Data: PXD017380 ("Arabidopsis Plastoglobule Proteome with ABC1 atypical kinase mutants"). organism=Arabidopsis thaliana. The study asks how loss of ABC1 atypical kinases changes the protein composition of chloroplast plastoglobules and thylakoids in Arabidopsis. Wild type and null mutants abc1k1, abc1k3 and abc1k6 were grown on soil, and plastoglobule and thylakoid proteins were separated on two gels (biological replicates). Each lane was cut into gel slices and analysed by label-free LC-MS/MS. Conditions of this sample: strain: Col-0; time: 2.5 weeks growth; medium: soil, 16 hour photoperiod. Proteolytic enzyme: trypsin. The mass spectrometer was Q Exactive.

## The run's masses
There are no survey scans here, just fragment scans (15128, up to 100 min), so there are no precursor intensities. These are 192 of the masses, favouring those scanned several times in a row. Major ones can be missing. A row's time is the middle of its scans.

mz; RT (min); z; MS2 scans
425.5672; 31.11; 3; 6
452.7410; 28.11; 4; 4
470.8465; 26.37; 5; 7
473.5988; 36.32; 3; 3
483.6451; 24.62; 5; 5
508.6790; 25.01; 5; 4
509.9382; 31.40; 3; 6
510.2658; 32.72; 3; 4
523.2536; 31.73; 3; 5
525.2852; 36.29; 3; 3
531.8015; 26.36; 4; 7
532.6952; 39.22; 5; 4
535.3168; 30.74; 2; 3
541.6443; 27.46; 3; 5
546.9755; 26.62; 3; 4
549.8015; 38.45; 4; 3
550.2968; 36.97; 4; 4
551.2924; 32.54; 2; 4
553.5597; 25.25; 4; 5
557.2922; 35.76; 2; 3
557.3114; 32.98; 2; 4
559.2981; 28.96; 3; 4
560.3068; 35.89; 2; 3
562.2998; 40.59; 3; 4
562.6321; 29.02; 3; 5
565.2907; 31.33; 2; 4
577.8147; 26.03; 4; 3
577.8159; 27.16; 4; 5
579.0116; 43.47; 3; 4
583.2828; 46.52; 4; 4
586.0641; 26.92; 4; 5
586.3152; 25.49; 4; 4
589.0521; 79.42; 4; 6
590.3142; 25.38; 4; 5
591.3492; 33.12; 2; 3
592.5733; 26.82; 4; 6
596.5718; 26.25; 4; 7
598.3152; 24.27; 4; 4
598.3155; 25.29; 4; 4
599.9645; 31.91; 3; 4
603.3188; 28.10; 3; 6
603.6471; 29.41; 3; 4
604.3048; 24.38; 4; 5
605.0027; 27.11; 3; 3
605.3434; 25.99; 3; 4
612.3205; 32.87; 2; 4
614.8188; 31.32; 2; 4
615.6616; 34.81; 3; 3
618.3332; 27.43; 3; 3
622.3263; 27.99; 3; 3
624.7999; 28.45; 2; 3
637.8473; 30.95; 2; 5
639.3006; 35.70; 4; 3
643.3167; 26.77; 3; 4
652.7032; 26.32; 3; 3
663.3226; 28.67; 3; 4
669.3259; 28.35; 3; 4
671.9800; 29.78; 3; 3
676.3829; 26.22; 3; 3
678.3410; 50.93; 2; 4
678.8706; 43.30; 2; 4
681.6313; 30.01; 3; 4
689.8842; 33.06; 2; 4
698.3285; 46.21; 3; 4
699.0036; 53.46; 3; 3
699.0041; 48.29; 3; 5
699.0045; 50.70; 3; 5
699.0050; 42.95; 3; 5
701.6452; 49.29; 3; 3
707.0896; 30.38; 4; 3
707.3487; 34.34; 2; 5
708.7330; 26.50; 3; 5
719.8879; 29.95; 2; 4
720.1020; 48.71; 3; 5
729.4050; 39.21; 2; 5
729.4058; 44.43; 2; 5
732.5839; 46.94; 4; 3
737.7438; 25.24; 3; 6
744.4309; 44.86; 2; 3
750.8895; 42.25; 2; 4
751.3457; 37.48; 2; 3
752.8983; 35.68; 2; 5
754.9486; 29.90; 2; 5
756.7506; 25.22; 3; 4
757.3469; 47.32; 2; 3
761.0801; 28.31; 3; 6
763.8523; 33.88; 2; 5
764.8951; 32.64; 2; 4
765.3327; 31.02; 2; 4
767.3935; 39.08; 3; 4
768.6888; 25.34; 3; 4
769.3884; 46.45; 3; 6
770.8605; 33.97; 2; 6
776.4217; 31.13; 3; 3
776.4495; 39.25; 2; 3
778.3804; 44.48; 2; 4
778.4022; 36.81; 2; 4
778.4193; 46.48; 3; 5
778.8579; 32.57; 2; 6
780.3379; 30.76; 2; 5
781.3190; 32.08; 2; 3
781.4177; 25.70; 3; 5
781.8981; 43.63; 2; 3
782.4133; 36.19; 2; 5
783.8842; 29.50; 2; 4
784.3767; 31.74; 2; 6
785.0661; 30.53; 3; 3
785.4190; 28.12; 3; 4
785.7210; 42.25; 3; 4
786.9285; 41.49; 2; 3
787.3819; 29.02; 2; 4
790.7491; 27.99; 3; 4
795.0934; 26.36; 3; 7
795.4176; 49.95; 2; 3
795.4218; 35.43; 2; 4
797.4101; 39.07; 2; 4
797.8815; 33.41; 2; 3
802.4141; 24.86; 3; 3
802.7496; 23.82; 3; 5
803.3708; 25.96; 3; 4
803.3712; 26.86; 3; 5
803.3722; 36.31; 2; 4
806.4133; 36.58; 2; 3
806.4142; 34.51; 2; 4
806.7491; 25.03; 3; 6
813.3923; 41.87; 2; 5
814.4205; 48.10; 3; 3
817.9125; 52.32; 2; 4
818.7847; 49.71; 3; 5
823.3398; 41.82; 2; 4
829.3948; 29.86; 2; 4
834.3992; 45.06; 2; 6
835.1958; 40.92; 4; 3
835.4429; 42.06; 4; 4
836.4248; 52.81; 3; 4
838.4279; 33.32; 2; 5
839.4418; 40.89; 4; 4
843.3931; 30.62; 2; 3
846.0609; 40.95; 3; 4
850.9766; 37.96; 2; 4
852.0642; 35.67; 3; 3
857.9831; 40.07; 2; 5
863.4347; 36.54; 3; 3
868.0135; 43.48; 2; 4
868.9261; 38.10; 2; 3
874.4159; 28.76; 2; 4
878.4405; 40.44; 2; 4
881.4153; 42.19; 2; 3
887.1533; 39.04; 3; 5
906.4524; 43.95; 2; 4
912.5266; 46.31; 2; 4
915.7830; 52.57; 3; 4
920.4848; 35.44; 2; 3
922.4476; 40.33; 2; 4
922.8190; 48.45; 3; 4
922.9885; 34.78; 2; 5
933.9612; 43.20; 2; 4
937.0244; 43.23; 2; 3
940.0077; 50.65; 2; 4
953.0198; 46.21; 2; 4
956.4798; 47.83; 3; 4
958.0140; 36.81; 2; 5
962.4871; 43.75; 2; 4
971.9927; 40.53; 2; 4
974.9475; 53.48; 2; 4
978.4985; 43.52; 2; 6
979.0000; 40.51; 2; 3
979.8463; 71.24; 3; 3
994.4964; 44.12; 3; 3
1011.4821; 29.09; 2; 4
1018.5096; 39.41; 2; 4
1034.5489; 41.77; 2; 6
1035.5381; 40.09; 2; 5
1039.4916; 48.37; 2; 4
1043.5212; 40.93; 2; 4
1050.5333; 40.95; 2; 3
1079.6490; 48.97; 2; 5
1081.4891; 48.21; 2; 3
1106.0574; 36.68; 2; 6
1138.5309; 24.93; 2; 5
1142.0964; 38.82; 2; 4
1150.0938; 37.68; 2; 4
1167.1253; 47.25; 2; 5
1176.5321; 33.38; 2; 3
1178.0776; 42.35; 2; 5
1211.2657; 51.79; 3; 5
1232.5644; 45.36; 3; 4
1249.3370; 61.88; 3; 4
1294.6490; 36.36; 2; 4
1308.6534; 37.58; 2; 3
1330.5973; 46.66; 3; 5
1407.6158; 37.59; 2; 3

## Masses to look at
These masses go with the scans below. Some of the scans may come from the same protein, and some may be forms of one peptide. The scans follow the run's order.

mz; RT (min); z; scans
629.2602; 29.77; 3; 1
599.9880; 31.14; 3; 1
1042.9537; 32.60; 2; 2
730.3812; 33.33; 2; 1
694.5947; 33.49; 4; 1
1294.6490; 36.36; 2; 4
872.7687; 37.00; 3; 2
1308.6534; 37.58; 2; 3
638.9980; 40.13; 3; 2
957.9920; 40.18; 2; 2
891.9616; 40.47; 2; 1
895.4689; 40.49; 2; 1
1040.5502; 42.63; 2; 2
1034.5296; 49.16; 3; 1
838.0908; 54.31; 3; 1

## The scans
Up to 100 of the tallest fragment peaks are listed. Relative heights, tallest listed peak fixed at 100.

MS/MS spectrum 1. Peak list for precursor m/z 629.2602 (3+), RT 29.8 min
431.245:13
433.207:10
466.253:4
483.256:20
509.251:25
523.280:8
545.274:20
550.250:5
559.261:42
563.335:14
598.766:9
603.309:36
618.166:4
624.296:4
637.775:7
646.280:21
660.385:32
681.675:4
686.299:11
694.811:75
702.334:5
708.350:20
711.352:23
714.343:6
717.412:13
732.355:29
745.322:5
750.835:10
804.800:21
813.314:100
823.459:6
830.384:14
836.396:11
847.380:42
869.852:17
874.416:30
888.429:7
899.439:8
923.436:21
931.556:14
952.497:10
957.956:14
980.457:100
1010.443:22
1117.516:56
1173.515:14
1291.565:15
Ions assigned: none made
Peptide call: no peptide assigned

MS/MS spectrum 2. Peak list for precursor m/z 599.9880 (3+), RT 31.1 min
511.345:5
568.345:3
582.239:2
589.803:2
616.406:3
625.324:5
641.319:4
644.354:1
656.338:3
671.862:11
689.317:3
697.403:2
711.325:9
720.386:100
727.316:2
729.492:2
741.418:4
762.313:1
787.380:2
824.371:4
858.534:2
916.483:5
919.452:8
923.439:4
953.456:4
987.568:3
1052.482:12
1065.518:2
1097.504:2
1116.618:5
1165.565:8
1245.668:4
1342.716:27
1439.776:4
Ions assigned: y5 at 616.406 | y6 +I at 729.492 | y7 +E at 858.534 | y8 +E at 987.568 | y9 +E at 1116.618 | y10 +E at 1245.668 | y11 +P at 1342.716 | y11++ at 671.862 | y12 +P at 1439.776 | y12++ at 720.386 | int. PPEEE at 582.239 | int. PEEEEI at 727.316
Peptide call: TVSAPPEEEEIVELKK (0.99)
From: Small ribosomal subunit protein uS9c (RPS9, Q9XJ27)

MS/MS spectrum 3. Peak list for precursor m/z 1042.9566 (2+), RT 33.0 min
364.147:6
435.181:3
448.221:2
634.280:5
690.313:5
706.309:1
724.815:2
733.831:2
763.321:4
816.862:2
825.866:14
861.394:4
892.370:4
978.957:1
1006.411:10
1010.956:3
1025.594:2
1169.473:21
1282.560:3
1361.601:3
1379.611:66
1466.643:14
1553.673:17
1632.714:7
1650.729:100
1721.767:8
Ions assigned: y4 at 448.221 | y6 +GE at 634.280 | y7 +E at 763.321 | y8 +E at 892.370 | y9 +N at 1006.411 | y10 +Y at 1169.473 | y11 +I at 1282.560 | y12 +P at 1379.611 | y12++ at 690.313 | y13 +S at 1466.643 | y13++ at 733.831 | y14 +S at 1553.673 | y15 +P at 1650.729 | y15++ at 825.866 | y16 +A at 1721.767 | y16++ at 861.394 | b3 +SFE at 364.147 | b7 at 706.309 | y12-H2O at 1361.601 | y13-H2O++ at 724.815 | y15-H2O at 1632.714 | y15-H2O++ at 816.862
Peptide call: SFEAPSSPIYNEEGEESGR (0.99)
From: Protein CHLOROPLAST J-LIKE DOMAIN 1, chloroplastic (CJD1, Q93WG3)

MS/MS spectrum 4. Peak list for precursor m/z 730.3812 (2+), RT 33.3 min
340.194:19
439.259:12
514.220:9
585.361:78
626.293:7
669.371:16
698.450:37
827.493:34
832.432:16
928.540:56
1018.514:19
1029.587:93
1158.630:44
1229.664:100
Ions assigned: y5 at 585.361 | y6 +L at 698.450 | y7 +E at 827.493 | y8 +T at 928.540 | y9 +T at 1029.587 | y10 +E at 1158.630 | y11 +A at 1229.664 | b5-H2O at 514.220 | int. PEIV at 439.259
Peptide call: TEAETTELPEIVK (0.99)
From: Protein CURVATURE THYLAKOID 1B, chloroplastic (CURT1B, Q8LCA1)

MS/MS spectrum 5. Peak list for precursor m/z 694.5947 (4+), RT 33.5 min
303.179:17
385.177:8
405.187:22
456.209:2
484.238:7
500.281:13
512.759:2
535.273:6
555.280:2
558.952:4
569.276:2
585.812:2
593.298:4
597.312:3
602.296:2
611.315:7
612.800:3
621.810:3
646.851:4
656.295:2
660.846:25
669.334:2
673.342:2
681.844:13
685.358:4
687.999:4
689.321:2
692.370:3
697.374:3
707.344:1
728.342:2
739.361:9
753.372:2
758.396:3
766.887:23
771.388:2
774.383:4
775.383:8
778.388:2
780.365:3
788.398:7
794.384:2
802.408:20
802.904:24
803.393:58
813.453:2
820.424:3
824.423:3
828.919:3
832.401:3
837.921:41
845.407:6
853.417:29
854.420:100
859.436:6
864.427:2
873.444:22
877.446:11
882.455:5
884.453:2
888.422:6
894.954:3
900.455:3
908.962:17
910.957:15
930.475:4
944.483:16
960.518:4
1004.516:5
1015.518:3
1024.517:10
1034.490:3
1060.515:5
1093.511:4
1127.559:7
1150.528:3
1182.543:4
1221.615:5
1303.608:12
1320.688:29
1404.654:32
Ions assigned: y4 at 405.187 | y9 at 888.422 | b10 at 1221.615 | b10++ at 611.315 | b11 +V at 1320.688 | b11++ at 660.846 | b13++ +PD at 766.887 | b14++ +A at 802.408 | b14+++ at 535.273 | b15++ +A at 837.921 | b15+++ at 558.952 | b16++ +A at 873.444 | b17++ +A at 908.962 | b18++ +A at 944.483 | b15-H2O++ at 828.919 | b16-H2O++ at 864.427 | b17-NH3++ at 900.455 | b22-H2O++ at 1127.559 | int. PSEAV at 484.238 | b14++ 13C at 802.904
Peptide call: KAVEIHHGWYVPDAAAAAPSEAVPM[+15.9949]AA (0.90)
From: Small ribosomal subunit protein bS20c (RPS20, Q9ASV6)

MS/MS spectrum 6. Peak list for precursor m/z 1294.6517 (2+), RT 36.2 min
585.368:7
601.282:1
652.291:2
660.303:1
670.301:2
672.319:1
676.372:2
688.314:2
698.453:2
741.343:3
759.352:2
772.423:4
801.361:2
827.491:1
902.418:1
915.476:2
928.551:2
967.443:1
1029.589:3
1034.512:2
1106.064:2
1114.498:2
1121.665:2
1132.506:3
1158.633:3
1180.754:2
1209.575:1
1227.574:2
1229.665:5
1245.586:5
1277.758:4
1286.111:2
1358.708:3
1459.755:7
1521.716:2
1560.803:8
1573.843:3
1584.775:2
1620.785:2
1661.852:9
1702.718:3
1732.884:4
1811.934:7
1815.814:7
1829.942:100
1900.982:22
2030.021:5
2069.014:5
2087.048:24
Against scan 4, this peptide measures about 1128.54 Da heavier. Shared peaks include that scan's y5, y6, y7, y9, y10 and y11.
Ions assigned: y5 at 585.368 | y6 +L at 698.453 | y7 +E at 827.491 | y9 +TT at 1029.589 | y10 +E at 1158.633 | y11 +A at 1229.665 | y12 +E at 1358.708 | y13 +T at 1459.755 | y14 +T at 1560.803 | y15 +T at 1661.852 | y16 +A at 1732.884 | y17 +P at 1829.942 | y17++ at 915.476 | y18 +A at 1900.982 | y19 +E at 2030.021 | y20 +G at 2087.048 | b7 at 688.314 | b8 +A at 759.352 | y17-H2O at 1811.934 | y20-H2O at 2069.014 | b7-H2O at 670.301 | b8-H2O at 741.343 | int. PATTTE at 601.282
Peptide call: ATTEVGEAPATTTEAETTELPEIVK (0.99)
From: Protein CURVATURE THYLAKOID 1B, chloroplastic (CURT1B, Q8LCA1)

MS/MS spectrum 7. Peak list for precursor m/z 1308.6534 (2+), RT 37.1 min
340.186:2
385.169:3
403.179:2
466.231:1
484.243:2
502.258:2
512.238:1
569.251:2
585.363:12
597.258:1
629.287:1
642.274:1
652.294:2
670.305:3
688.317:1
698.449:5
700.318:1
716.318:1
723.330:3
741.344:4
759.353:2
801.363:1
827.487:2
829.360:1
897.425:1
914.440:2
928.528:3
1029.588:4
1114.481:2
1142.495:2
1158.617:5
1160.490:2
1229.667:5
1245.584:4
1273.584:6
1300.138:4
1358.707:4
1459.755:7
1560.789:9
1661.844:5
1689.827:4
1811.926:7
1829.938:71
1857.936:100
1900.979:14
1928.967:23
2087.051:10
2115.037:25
Compared with scan 6, the neutral mass is about 28.00 Da heavier. The peaks in common include that scan's y6, y7, y9, y10, y11, y12, y13 and y14. Shifted by that mass: that scan's y15 to 1689.827, y17 to 1857.936, y18 to 1928.967, y20 to 2115.037.
Ions assigned: y5 at 585.363 | y6 +L at 698.449 | y7 +E at 827.487 | y8 +T at 928.528 | y9 +T at 1029.588 | y10 +E at 1158.617 | y11 +A at 1229.667 | y12 +E at 1358.707 | y13 +T at 1459.755 | y14 +T at 1560.789 | y15 +T[+27.9949] at 1689.827 | y17 +PA at 1857.936 | y18 +A at 1928.967 | y20 +GE at 2115.037 | b4 at 403.179 | b5 +V at 502.258 | b7 +GE at 688.317 | b8 +A at 759.353 | b4-H2O at 385.169 | b5-H2O at 484.243 | b7-H2O at 670.305 | b8-H2O at 741.344 | p-NH3++ at 1300.138 | int. ELP at 340.186
Peptide call: ATTEVGEAPAT[+27.9949]TTEAETTELPEIVK (0.75) / ATTEVGEAPATT[+27.9949]TEAETTELPEIVK (0.10)
The fragments leave the site open.
From: Protein CURVATURE THYLAKOID 1B, chloroplastic (CURT1B, Q8LCA1), if the peptide is right

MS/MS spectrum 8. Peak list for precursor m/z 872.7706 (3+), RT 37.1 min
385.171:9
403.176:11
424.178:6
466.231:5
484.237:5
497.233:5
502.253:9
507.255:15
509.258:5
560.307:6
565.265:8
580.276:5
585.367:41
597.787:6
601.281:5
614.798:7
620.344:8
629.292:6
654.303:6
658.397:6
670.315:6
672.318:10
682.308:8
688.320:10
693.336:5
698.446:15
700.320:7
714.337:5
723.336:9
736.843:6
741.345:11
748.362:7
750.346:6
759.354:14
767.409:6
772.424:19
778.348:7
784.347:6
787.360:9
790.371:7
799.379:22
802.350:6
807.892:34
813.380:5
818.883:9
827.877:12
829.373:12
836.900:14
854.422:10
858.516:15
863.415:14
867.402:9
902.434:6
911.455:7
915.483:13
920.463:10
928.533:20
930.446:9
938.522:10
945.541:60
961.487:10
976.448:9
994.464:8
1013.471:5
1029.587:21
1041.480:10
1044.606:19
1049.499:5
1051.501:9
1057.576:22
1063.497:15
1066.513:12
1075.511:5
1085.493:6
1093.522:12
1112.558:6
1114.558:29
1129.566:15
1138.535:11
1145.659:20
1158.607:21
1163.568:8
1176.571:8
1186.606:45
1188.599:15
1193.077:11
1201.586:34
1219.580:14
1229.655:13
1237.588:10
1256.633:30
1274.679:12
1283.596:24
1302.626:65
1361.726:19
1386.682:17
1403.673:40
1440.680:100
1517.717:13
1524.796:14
Ions assigned: y5 at 585.367 | y6 +L at 698.446 | y8 +TE at 928.533 | y9 +T at 1029.587 | y10 +E at 1158.607 | y11 +A at 1229.655 | b4 at 403.176 | b5 +V at 502.253 | b7 +GE at 688.320 | b8 +A at 759.354 | y15-NH3++ at 836.900 | y17-H2O++ at 920.463 | y20-NH3++ at 1049.499 | y22-NH3++ at 1163.568 | b4-H2O at 385.171 | b5-H2O at 484.237 | b7-H2O at 670.315 | b8-H2O at 741.345
Peptide call: ATTEVGEAPATTT[+27.9949]EAETTELPEIVK (0.10) / ATTEVGEAPAT[+27.9949]TTEAETTELPEIVK (0.10) / ATTEVGEAPATT[+27.9949]TEAETTELPEIVK (0.10) / ATTEVGEAPATTTEAET[+27.9949]TELPEIVK (0.10)
The fragments leave the site open.
From: Protein CURVATURE THYLAKOID 1B, chloroplastic (CURT1B, Q8LCA1), if the peptide is right

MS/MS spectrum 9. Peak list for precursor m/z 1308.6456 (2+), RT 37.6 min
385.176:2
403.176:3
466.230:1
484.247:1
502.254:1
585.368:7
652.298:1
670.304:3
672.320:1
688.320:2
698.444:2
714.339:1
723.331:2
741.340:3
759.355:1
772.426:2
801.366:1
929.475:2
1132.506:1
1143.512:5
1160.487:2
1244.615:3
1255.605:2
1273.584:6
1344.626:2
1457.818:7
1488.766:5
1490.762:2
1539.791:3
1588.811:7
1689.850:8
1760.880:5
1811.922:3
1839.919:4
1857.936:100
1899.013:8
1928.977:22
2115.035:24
Ions assigned: y5 at 585.368 | y6 +L at 698.444 | y14 at 1588.811 | y15 +T at 1689.850 | y16 +A at 1760.880 | y17 +P at 1857.936 | y17++ at 929.475 | y18 +A at 1928.977 | y20 +GE at 2115.035 | b4 at 403.176 | b5 +V at 502.254 | b7 +GE at 688.320 | b8 +A at 759.355 | y17-H2O at 1839.919 | b4-H2O at 385.176 | b5-H2O at 484.247 | b7-H2O at 670.304 | b8-H2O at 741.340
Peptide call: ATTEVGEAPATTTEAET[+27.9949]TELPEIVK (0.10) / ATTEVGEAPATTTEAETT[+27.9949]ELPEIVK (0.10) / ATTEVGEAPATT[+27.9949]TEAETTELPEIVK (0.10) / ATTEVGEAPATTT[+27.9949]EAETTELPEIVK (0.10)
The fragments leave the site open.
From: Protein CURVATURE THYLAKOID 1B, chloroplastic (CURT1B, Q8LCA1), if the peptide is right

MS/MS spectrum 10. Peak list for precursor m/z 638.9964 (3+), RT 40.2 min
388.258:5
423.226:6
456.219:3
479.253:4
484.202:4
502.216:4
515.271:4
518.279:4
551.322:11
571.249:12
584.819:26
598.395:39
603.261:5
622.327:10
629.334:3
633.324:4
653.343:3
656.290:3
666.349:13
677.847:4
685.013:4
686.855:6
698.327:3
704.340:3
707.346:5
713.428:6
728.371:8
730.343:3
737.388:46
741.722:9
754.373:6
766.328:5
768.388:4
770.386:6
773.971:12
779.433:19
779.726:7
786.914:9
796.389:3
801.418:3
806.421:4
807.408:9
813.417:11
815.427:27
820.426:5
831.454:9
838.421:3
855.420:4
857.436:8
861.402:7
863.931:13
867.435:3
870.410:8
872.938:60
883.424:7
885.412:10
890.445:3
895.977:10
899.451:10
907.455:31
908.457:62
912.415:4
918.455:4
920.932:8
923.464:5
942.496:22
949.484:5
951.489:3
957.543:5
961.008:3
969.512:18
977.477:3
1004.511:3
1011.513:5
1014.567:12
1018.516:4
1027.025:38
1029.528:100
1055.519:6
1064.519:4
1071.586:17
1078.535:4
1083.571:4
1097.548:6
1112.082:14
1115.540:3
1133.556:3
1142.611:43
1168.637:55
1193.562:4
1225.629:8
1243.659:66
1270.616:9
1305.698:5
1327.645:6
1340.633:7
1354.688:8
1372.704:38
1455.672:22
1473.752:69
Ions assigned: y3 +FEK at 423.226 | y4 +K at 551.322 | y5 +D at 666.349 | y6 +L at 779.433 | y7 +Y at 942.496 | y8 +S at 1029.528 | y8++ at 515.271 | y9 +I at 1142.611 | y10 +T at 1243.659 | y11 +E at 1372.704 | y11++ at 686.855 | y12 +T at 1473.752 | y13++ +V at 786.914 | y14++ +G at 815.427 | y15++ +D at 872.938 | y16++ +A at 908.457 | y8-H2O at 1011.513 | y11-H2O at 1354.688 | y11-H2O++ at 677.847 | y12-H2O++ at 728.371 | y14-H2O++ at 806.421 | y15-H2O++ at 863.931 | y16-H2O++ at 899.451 | p-NH3+++ at 633.324
Peptide call: VADGVTETISYLDKFEK (0.99)
From: Plasma membrane fusion protein (At5g42765, F4K329)
Probably mixed in: ITNGLDFEDKLHPGGPFDPLGLAK, 4+, precursor 638.59. Ions: y4 at 388.258 | y6 at 598.395 | y9 at 957.543 | y10 at 1014.567 | y11 at 1071.586 | b10 at 1133.556 | y12 at 1168.637 | y13 at 1305.698

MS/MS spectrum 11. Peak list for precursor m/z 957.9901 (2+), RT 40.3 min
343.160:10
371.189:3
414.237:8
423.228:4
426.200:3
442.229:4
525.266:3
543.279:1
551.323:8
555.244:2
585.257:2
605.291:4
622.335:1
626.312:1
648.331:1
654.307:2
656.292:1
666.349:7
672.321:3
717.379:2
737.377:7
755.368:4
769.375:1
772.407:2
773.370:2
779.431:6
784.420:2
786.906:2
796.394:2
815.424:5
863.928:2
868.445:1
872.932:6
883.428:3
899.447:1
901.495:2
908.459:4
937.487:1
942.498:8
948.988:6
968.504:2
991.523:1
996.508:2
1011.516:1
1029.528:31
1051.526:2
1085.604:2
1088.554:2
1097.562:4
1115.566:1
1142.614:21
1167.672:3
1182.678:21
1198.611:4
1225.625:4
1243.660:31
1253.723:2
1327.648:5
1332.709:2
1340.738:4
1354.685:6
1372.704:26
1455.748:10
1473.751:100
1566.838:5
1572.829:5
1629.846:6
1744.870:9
Same neutral mass as scan 10, at another charge and at about the same time. Recurring here: that scan's y9, y10, y11, y12, y13++, y14++, y15++ and y16++.
Ions assigned: y3 +FEK at 423.228 | y4 +K at 551.323 | y5 +D at 666.349 | y6 +L at 779.431 | y7 +Y at 942.498 | y8 +S at 1029.528 | y9 +I at 1142.614 | y10 +T at 1243.660 | y10++ at 622.335 | y11 +E at 1372.704 | y12 +T at 1473.751 | y12++ at 737.377 | y13 +V at 1572.829 | y13++ at 786.906 | y14 +G at 1629.846 | y14++ at 815.424 | y15 +D at 1744.870 | y15++ at 872.932 | y16++ +A at 908.459 | b4 at 343.160 | b5 +V at 442.229 | b6 +T at 543.279 | b7 +E at 672.321 | b8 +T at 773.370 | y5-H2O at 648.331 | y8-H2O at 1011.516 | y11-H2O at 1354.685 | y12-H2O at 1455.748 | y15-H2O++ at 863.928 | y16-H2O++ at 899.447 | b6-H2O at 525.266 | b7-H2O at 654.307 | b8-H2O at 755.368 | b9-H2O at 868.445 | a5 at 414.237 | p-H2O++ at 948.988
Peptide call: VADGVTETISYLDKFEK (0.99)
From: Plasma membrane fusion protein (At5g42765, F4K329)

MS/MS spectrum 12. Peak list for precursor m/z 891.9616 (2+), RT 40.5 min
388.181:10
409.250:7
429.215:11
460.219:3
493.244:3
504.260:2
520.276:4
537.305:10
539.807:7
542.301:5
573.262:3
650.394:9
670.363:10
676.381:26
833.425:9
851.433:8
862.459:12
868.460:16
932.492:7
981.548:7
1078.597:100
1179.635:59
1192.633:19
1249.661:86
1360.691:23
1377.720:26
Ions assigned: y3 +YVK at 409.250 | y4 +Q at 537.305 | y5 +L at 650.394 | y6 +W[+31.9898] at 868.460 | y7 +L at 981.548 | y8 +P at 1078.597 | y8++ at 539.807 | y9 +N at 1192.633 | y10 +G at 1249.661 | y11 +Q at 1377.720 | y4-NH3 at 520.276 | y6-NH3 at 851.433 | y11-NH3 at 1360.691 | b3-H2O at 388.181 | b5-H2O at 573.262 | int. PLW[+31.9898] at 429.215 | int. W[+31.9898]LQ at 460.219 | int. PLW[+31.9898]L at 542.301 | int. PLW[+31.9898]LQ at 670.363 | int. PLW[+31.9898]LQY at 833.425
Peptide call: EYLQGNPLW[+31.9898]LQYVK (0.90)
From: Small ribosomal subunit protein uS9c (RPS9, Q9XJ27)

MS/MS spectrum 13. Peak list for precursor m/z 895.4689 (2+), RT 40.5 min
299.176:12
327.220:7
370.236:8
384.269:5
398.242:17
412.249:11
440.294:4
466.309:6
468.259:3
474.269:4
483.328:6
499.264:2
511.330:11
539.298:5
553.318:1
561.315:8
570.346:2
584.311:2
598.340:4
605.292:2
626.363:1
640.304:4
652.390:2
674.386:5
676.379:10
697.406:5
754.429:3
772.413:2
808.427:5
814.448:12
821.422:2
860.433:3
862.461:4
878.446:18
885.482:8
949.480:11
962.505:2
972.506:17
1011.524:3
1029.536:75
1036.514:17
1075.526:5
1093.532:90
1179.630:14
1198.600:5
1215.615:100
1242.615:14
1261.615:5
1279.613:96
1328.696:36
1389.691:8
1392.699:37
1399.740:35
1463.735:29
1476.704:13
Ions assigned: y4 at 474.269 | y6 +IS at 674.386 | y7 +M[+15.9949] at 821.422 | y8 +G at 878.446 | y9 +A at 949.480 | y10 +S at 1036.514 | y11 +G at 1093.532 | y12 +W at 1279.613 | y12++ at 640.304 | y13 +L at 1392.699 | y14 +A at 1463.735 | b5 at 398.242 | b6 +L at 511.330 | b7 +W at 697.406 | b8 +G at 754.429 | y8-CH4SO at 814.448 | y8-H2O at 860.433 | y9-CH4SO at 885.482 | y11-CH4SO at 1029.536 | y11-H2O at 1075.526 | y12-CH4SO at 1215.615 | y12-H2O at 1261.615 | y13-CH4SO at 1328.696 | y14-CH4SO at 1399.740 | a6 at 483.328
Peptide call: AGVVALWGSAGM[+15.9949]ISAIDR (0.99)
From: Protein CURVATURE THYLAKOID 1B, chloroplastic (CURT1B, Q8LCA1)

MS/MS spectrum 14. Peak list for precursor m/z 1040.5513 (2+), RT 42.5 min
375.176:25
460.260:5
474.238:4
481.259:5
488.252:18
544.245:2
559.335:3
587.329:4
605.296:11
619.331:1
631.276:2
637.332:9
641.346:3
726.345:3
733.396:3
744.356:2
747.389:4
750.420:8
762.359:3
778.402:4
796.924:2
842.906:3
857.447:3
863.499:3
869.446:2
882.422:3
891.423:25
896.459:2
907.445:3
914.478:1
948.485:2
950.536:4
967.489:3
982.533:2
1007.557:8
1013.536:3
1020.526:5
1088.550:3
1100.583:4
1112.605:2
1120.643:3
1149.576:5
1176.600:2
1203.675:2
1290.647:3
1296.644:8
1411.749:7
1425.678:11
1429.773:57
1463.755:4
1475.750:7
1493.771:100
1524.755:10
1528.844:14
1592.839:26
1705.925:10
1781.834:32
Ions assigned: y6 at 637.332 | y7 +I at 750.420 | y8 +I at 863.499 | y9 +S at 950.536 | y10 +G at 1007.557 | y11 +I at 1120.643 | y14 +PEM[+15.9949] at 1493.771 | y14++ at 747.389 | y15 +V at 1592.839 | y15++ at 796.924 | y16 +I at 1705.925 | b3 +NM[+15.9949]I at 375.176 | b4 +I at 488.252 | b5 +V at 587.329 | y7-NH3 at 733.396 | y12-CH4SO at 1203.675 | y14-CH4SO at 1429.773 | y14-H2O at 1475.750 | y15-CH4SO at 1528.844 | b8-CH4SO at 896.459 | a4 at 460.260 | int. PEM[+15.9949]IG at 544.245 | int. PEM[+15.9949]IGS at 631.276
Peptide call: NM[+15.9949]IIVPEM[+15.9949]IGSIIGVYNGK (0.99)
From: Small ribosomal subunit protein uS19u (RPS15A, Q08112) (or a close relative)
Probably mixed in: WIPC[+57.0215]VEFELEHGFVYR, 2+, precursor 1041.00. Ions: y5 at 641.346 | y6 at 778.402 | y7 at 907.445 | y8 at 1020.526 | y9 at 1149.576 | y10 at 1296.644 | y11 at 1425.678 | y12 at 1524.755 | y14 at 1781.834

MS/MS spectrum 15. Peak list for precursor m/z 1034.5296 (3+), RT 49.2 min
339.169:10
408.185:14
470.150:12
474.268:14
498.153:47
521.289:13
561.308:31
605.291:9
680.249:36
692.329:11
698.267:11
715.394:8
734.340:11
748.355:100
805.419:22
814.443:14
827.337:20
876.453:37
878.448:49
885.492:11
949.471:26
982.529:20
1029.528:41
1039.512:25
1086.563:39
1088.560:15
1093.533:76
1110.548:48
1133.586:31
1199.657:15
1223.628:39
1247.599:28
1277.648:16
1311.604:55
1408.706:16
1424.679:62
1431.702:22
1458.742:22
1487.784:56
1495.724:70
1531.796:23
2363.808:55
Ions assigned: y4 at 474.268 | y5 +S at 561.308 | y8 +GM[+15.9949]I at 878.448 | y11 +GSA at 1093.533 | y12 +W[+31.9898] at 1311.604 | y13 +L at 1424.679 | y14 +A at 1495.724 | y14++ at 748.355 | b6 at 692.329 | b7 +I at 805.419 | b9 +GS at 949.471 | b11 +LA at 1133.586 | b14 +FAG at 1408.706 | y8-CH4SO at 814.443 | y11-CH4SO at 1029.528 | y12-CH4SO at 1247.599
Peptide call: VDDKYAIGSLAFAGVVALW[+31.9898]GSAGM[+15.9949]ISAIDR (0.40)
From: Protein CURVATURE THYLAKOID 1B, chloroplastic (CURT1B, Q8LCA1), if the peptide is right

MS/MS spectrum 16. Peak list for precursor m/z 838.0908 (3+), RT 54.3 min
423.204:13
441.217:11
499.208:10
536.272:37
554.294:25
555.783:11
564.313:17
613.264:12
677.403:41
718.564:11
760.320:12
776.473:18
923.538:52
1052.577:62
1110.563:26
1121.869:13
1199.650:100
Ions assigned: y4 at 564.313 | y5 +L at 677.403 | y6 +V at 776.473 | y7 +F at 923.538 | y8 +E at 1052.577 | y9 +F at 1199.650 | b4 at 441.217 | b5 +I at 554.294 | b4-H2O at 423.204 | b5-H2O at 536.272 | int. PTDGQN at 613.264
Peptide call: NPQTIPTDGQNFFEFVLEFIR (0.90)
From: ATP synthase subunit a, chloroplastic (atpI, P56758)

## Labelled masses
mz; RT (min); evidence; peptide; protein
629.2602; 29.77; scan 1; unknown; -
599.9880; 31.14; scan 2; TVSAPPEEEEIVELKK; RPS9
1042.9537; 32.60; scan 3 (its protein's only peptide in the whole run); SFEAPSSPIYNEEGEESGR; CJD1 (rests on one peptide)
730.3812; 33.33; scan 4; TEAETTELPEIVK; CURT1B
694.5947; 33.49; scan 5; KAVEIHHGWYVPDAAAAAPSEAVPM[+15.9949]AA; RPS20
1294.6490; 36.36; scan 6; ATTEVGEAPATTTEAETTELPEIVK; CURT1B
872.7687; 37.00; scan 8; ATTEVGEAPATTT[+27.9949]EAETTELPEIVK (only a guess); CURT1B, if the peptide is right
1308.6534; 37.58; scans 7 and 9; ATTEVGEAPAT[+27.9949]TTEAETTELPEIVK (uncertain); CURT1B, if the peptide is right
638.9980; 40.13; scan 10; VADGVTETISYLDKFEK; Plasma membrane fusion protein (F4K329)
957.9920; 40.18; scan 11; VADGVTETISYLDKFEK; Plasma membrane fusion protein (F4K329)
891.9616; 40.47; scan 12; EYLQGNPLW[+31.9898]LQYVK; RPS9
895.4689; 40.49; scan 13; AGVVALWGSAGM[+15.9949]ISAIDR; CURT1B
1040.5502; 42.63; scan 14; NM[+15.9949]IIVPEM[+15.9949]IGSIIGVYNGK; RPS15A (or a close relative)
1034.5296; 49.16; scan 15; VDDKYAIGSLAFAGVVALW[+31.9898]GSAGM[+15.9949]ISAIDR (only a guess); CURT1B, if the peptide is right
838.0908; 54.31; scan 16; NPQTIPTDGQNFFEFVLEFIR; atpI

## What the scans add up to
- Scans 2 and 12: 2 peptides of Small ribosomal subunit protein uS9c (RPS9, Q9XJ27). These scans cover residues 53-68 and 114-127 of its 208 residues.
- Scans 4, 6 and 13: 3 peptides of Protein CURVATURE THYLAKOID 1B, chloroplastic (CURT1B, Q8LCA1). These scans cover residues 64-88 and 109-126 of its 174 residues. Scans 7, 8, 9 and 15 may belong here too.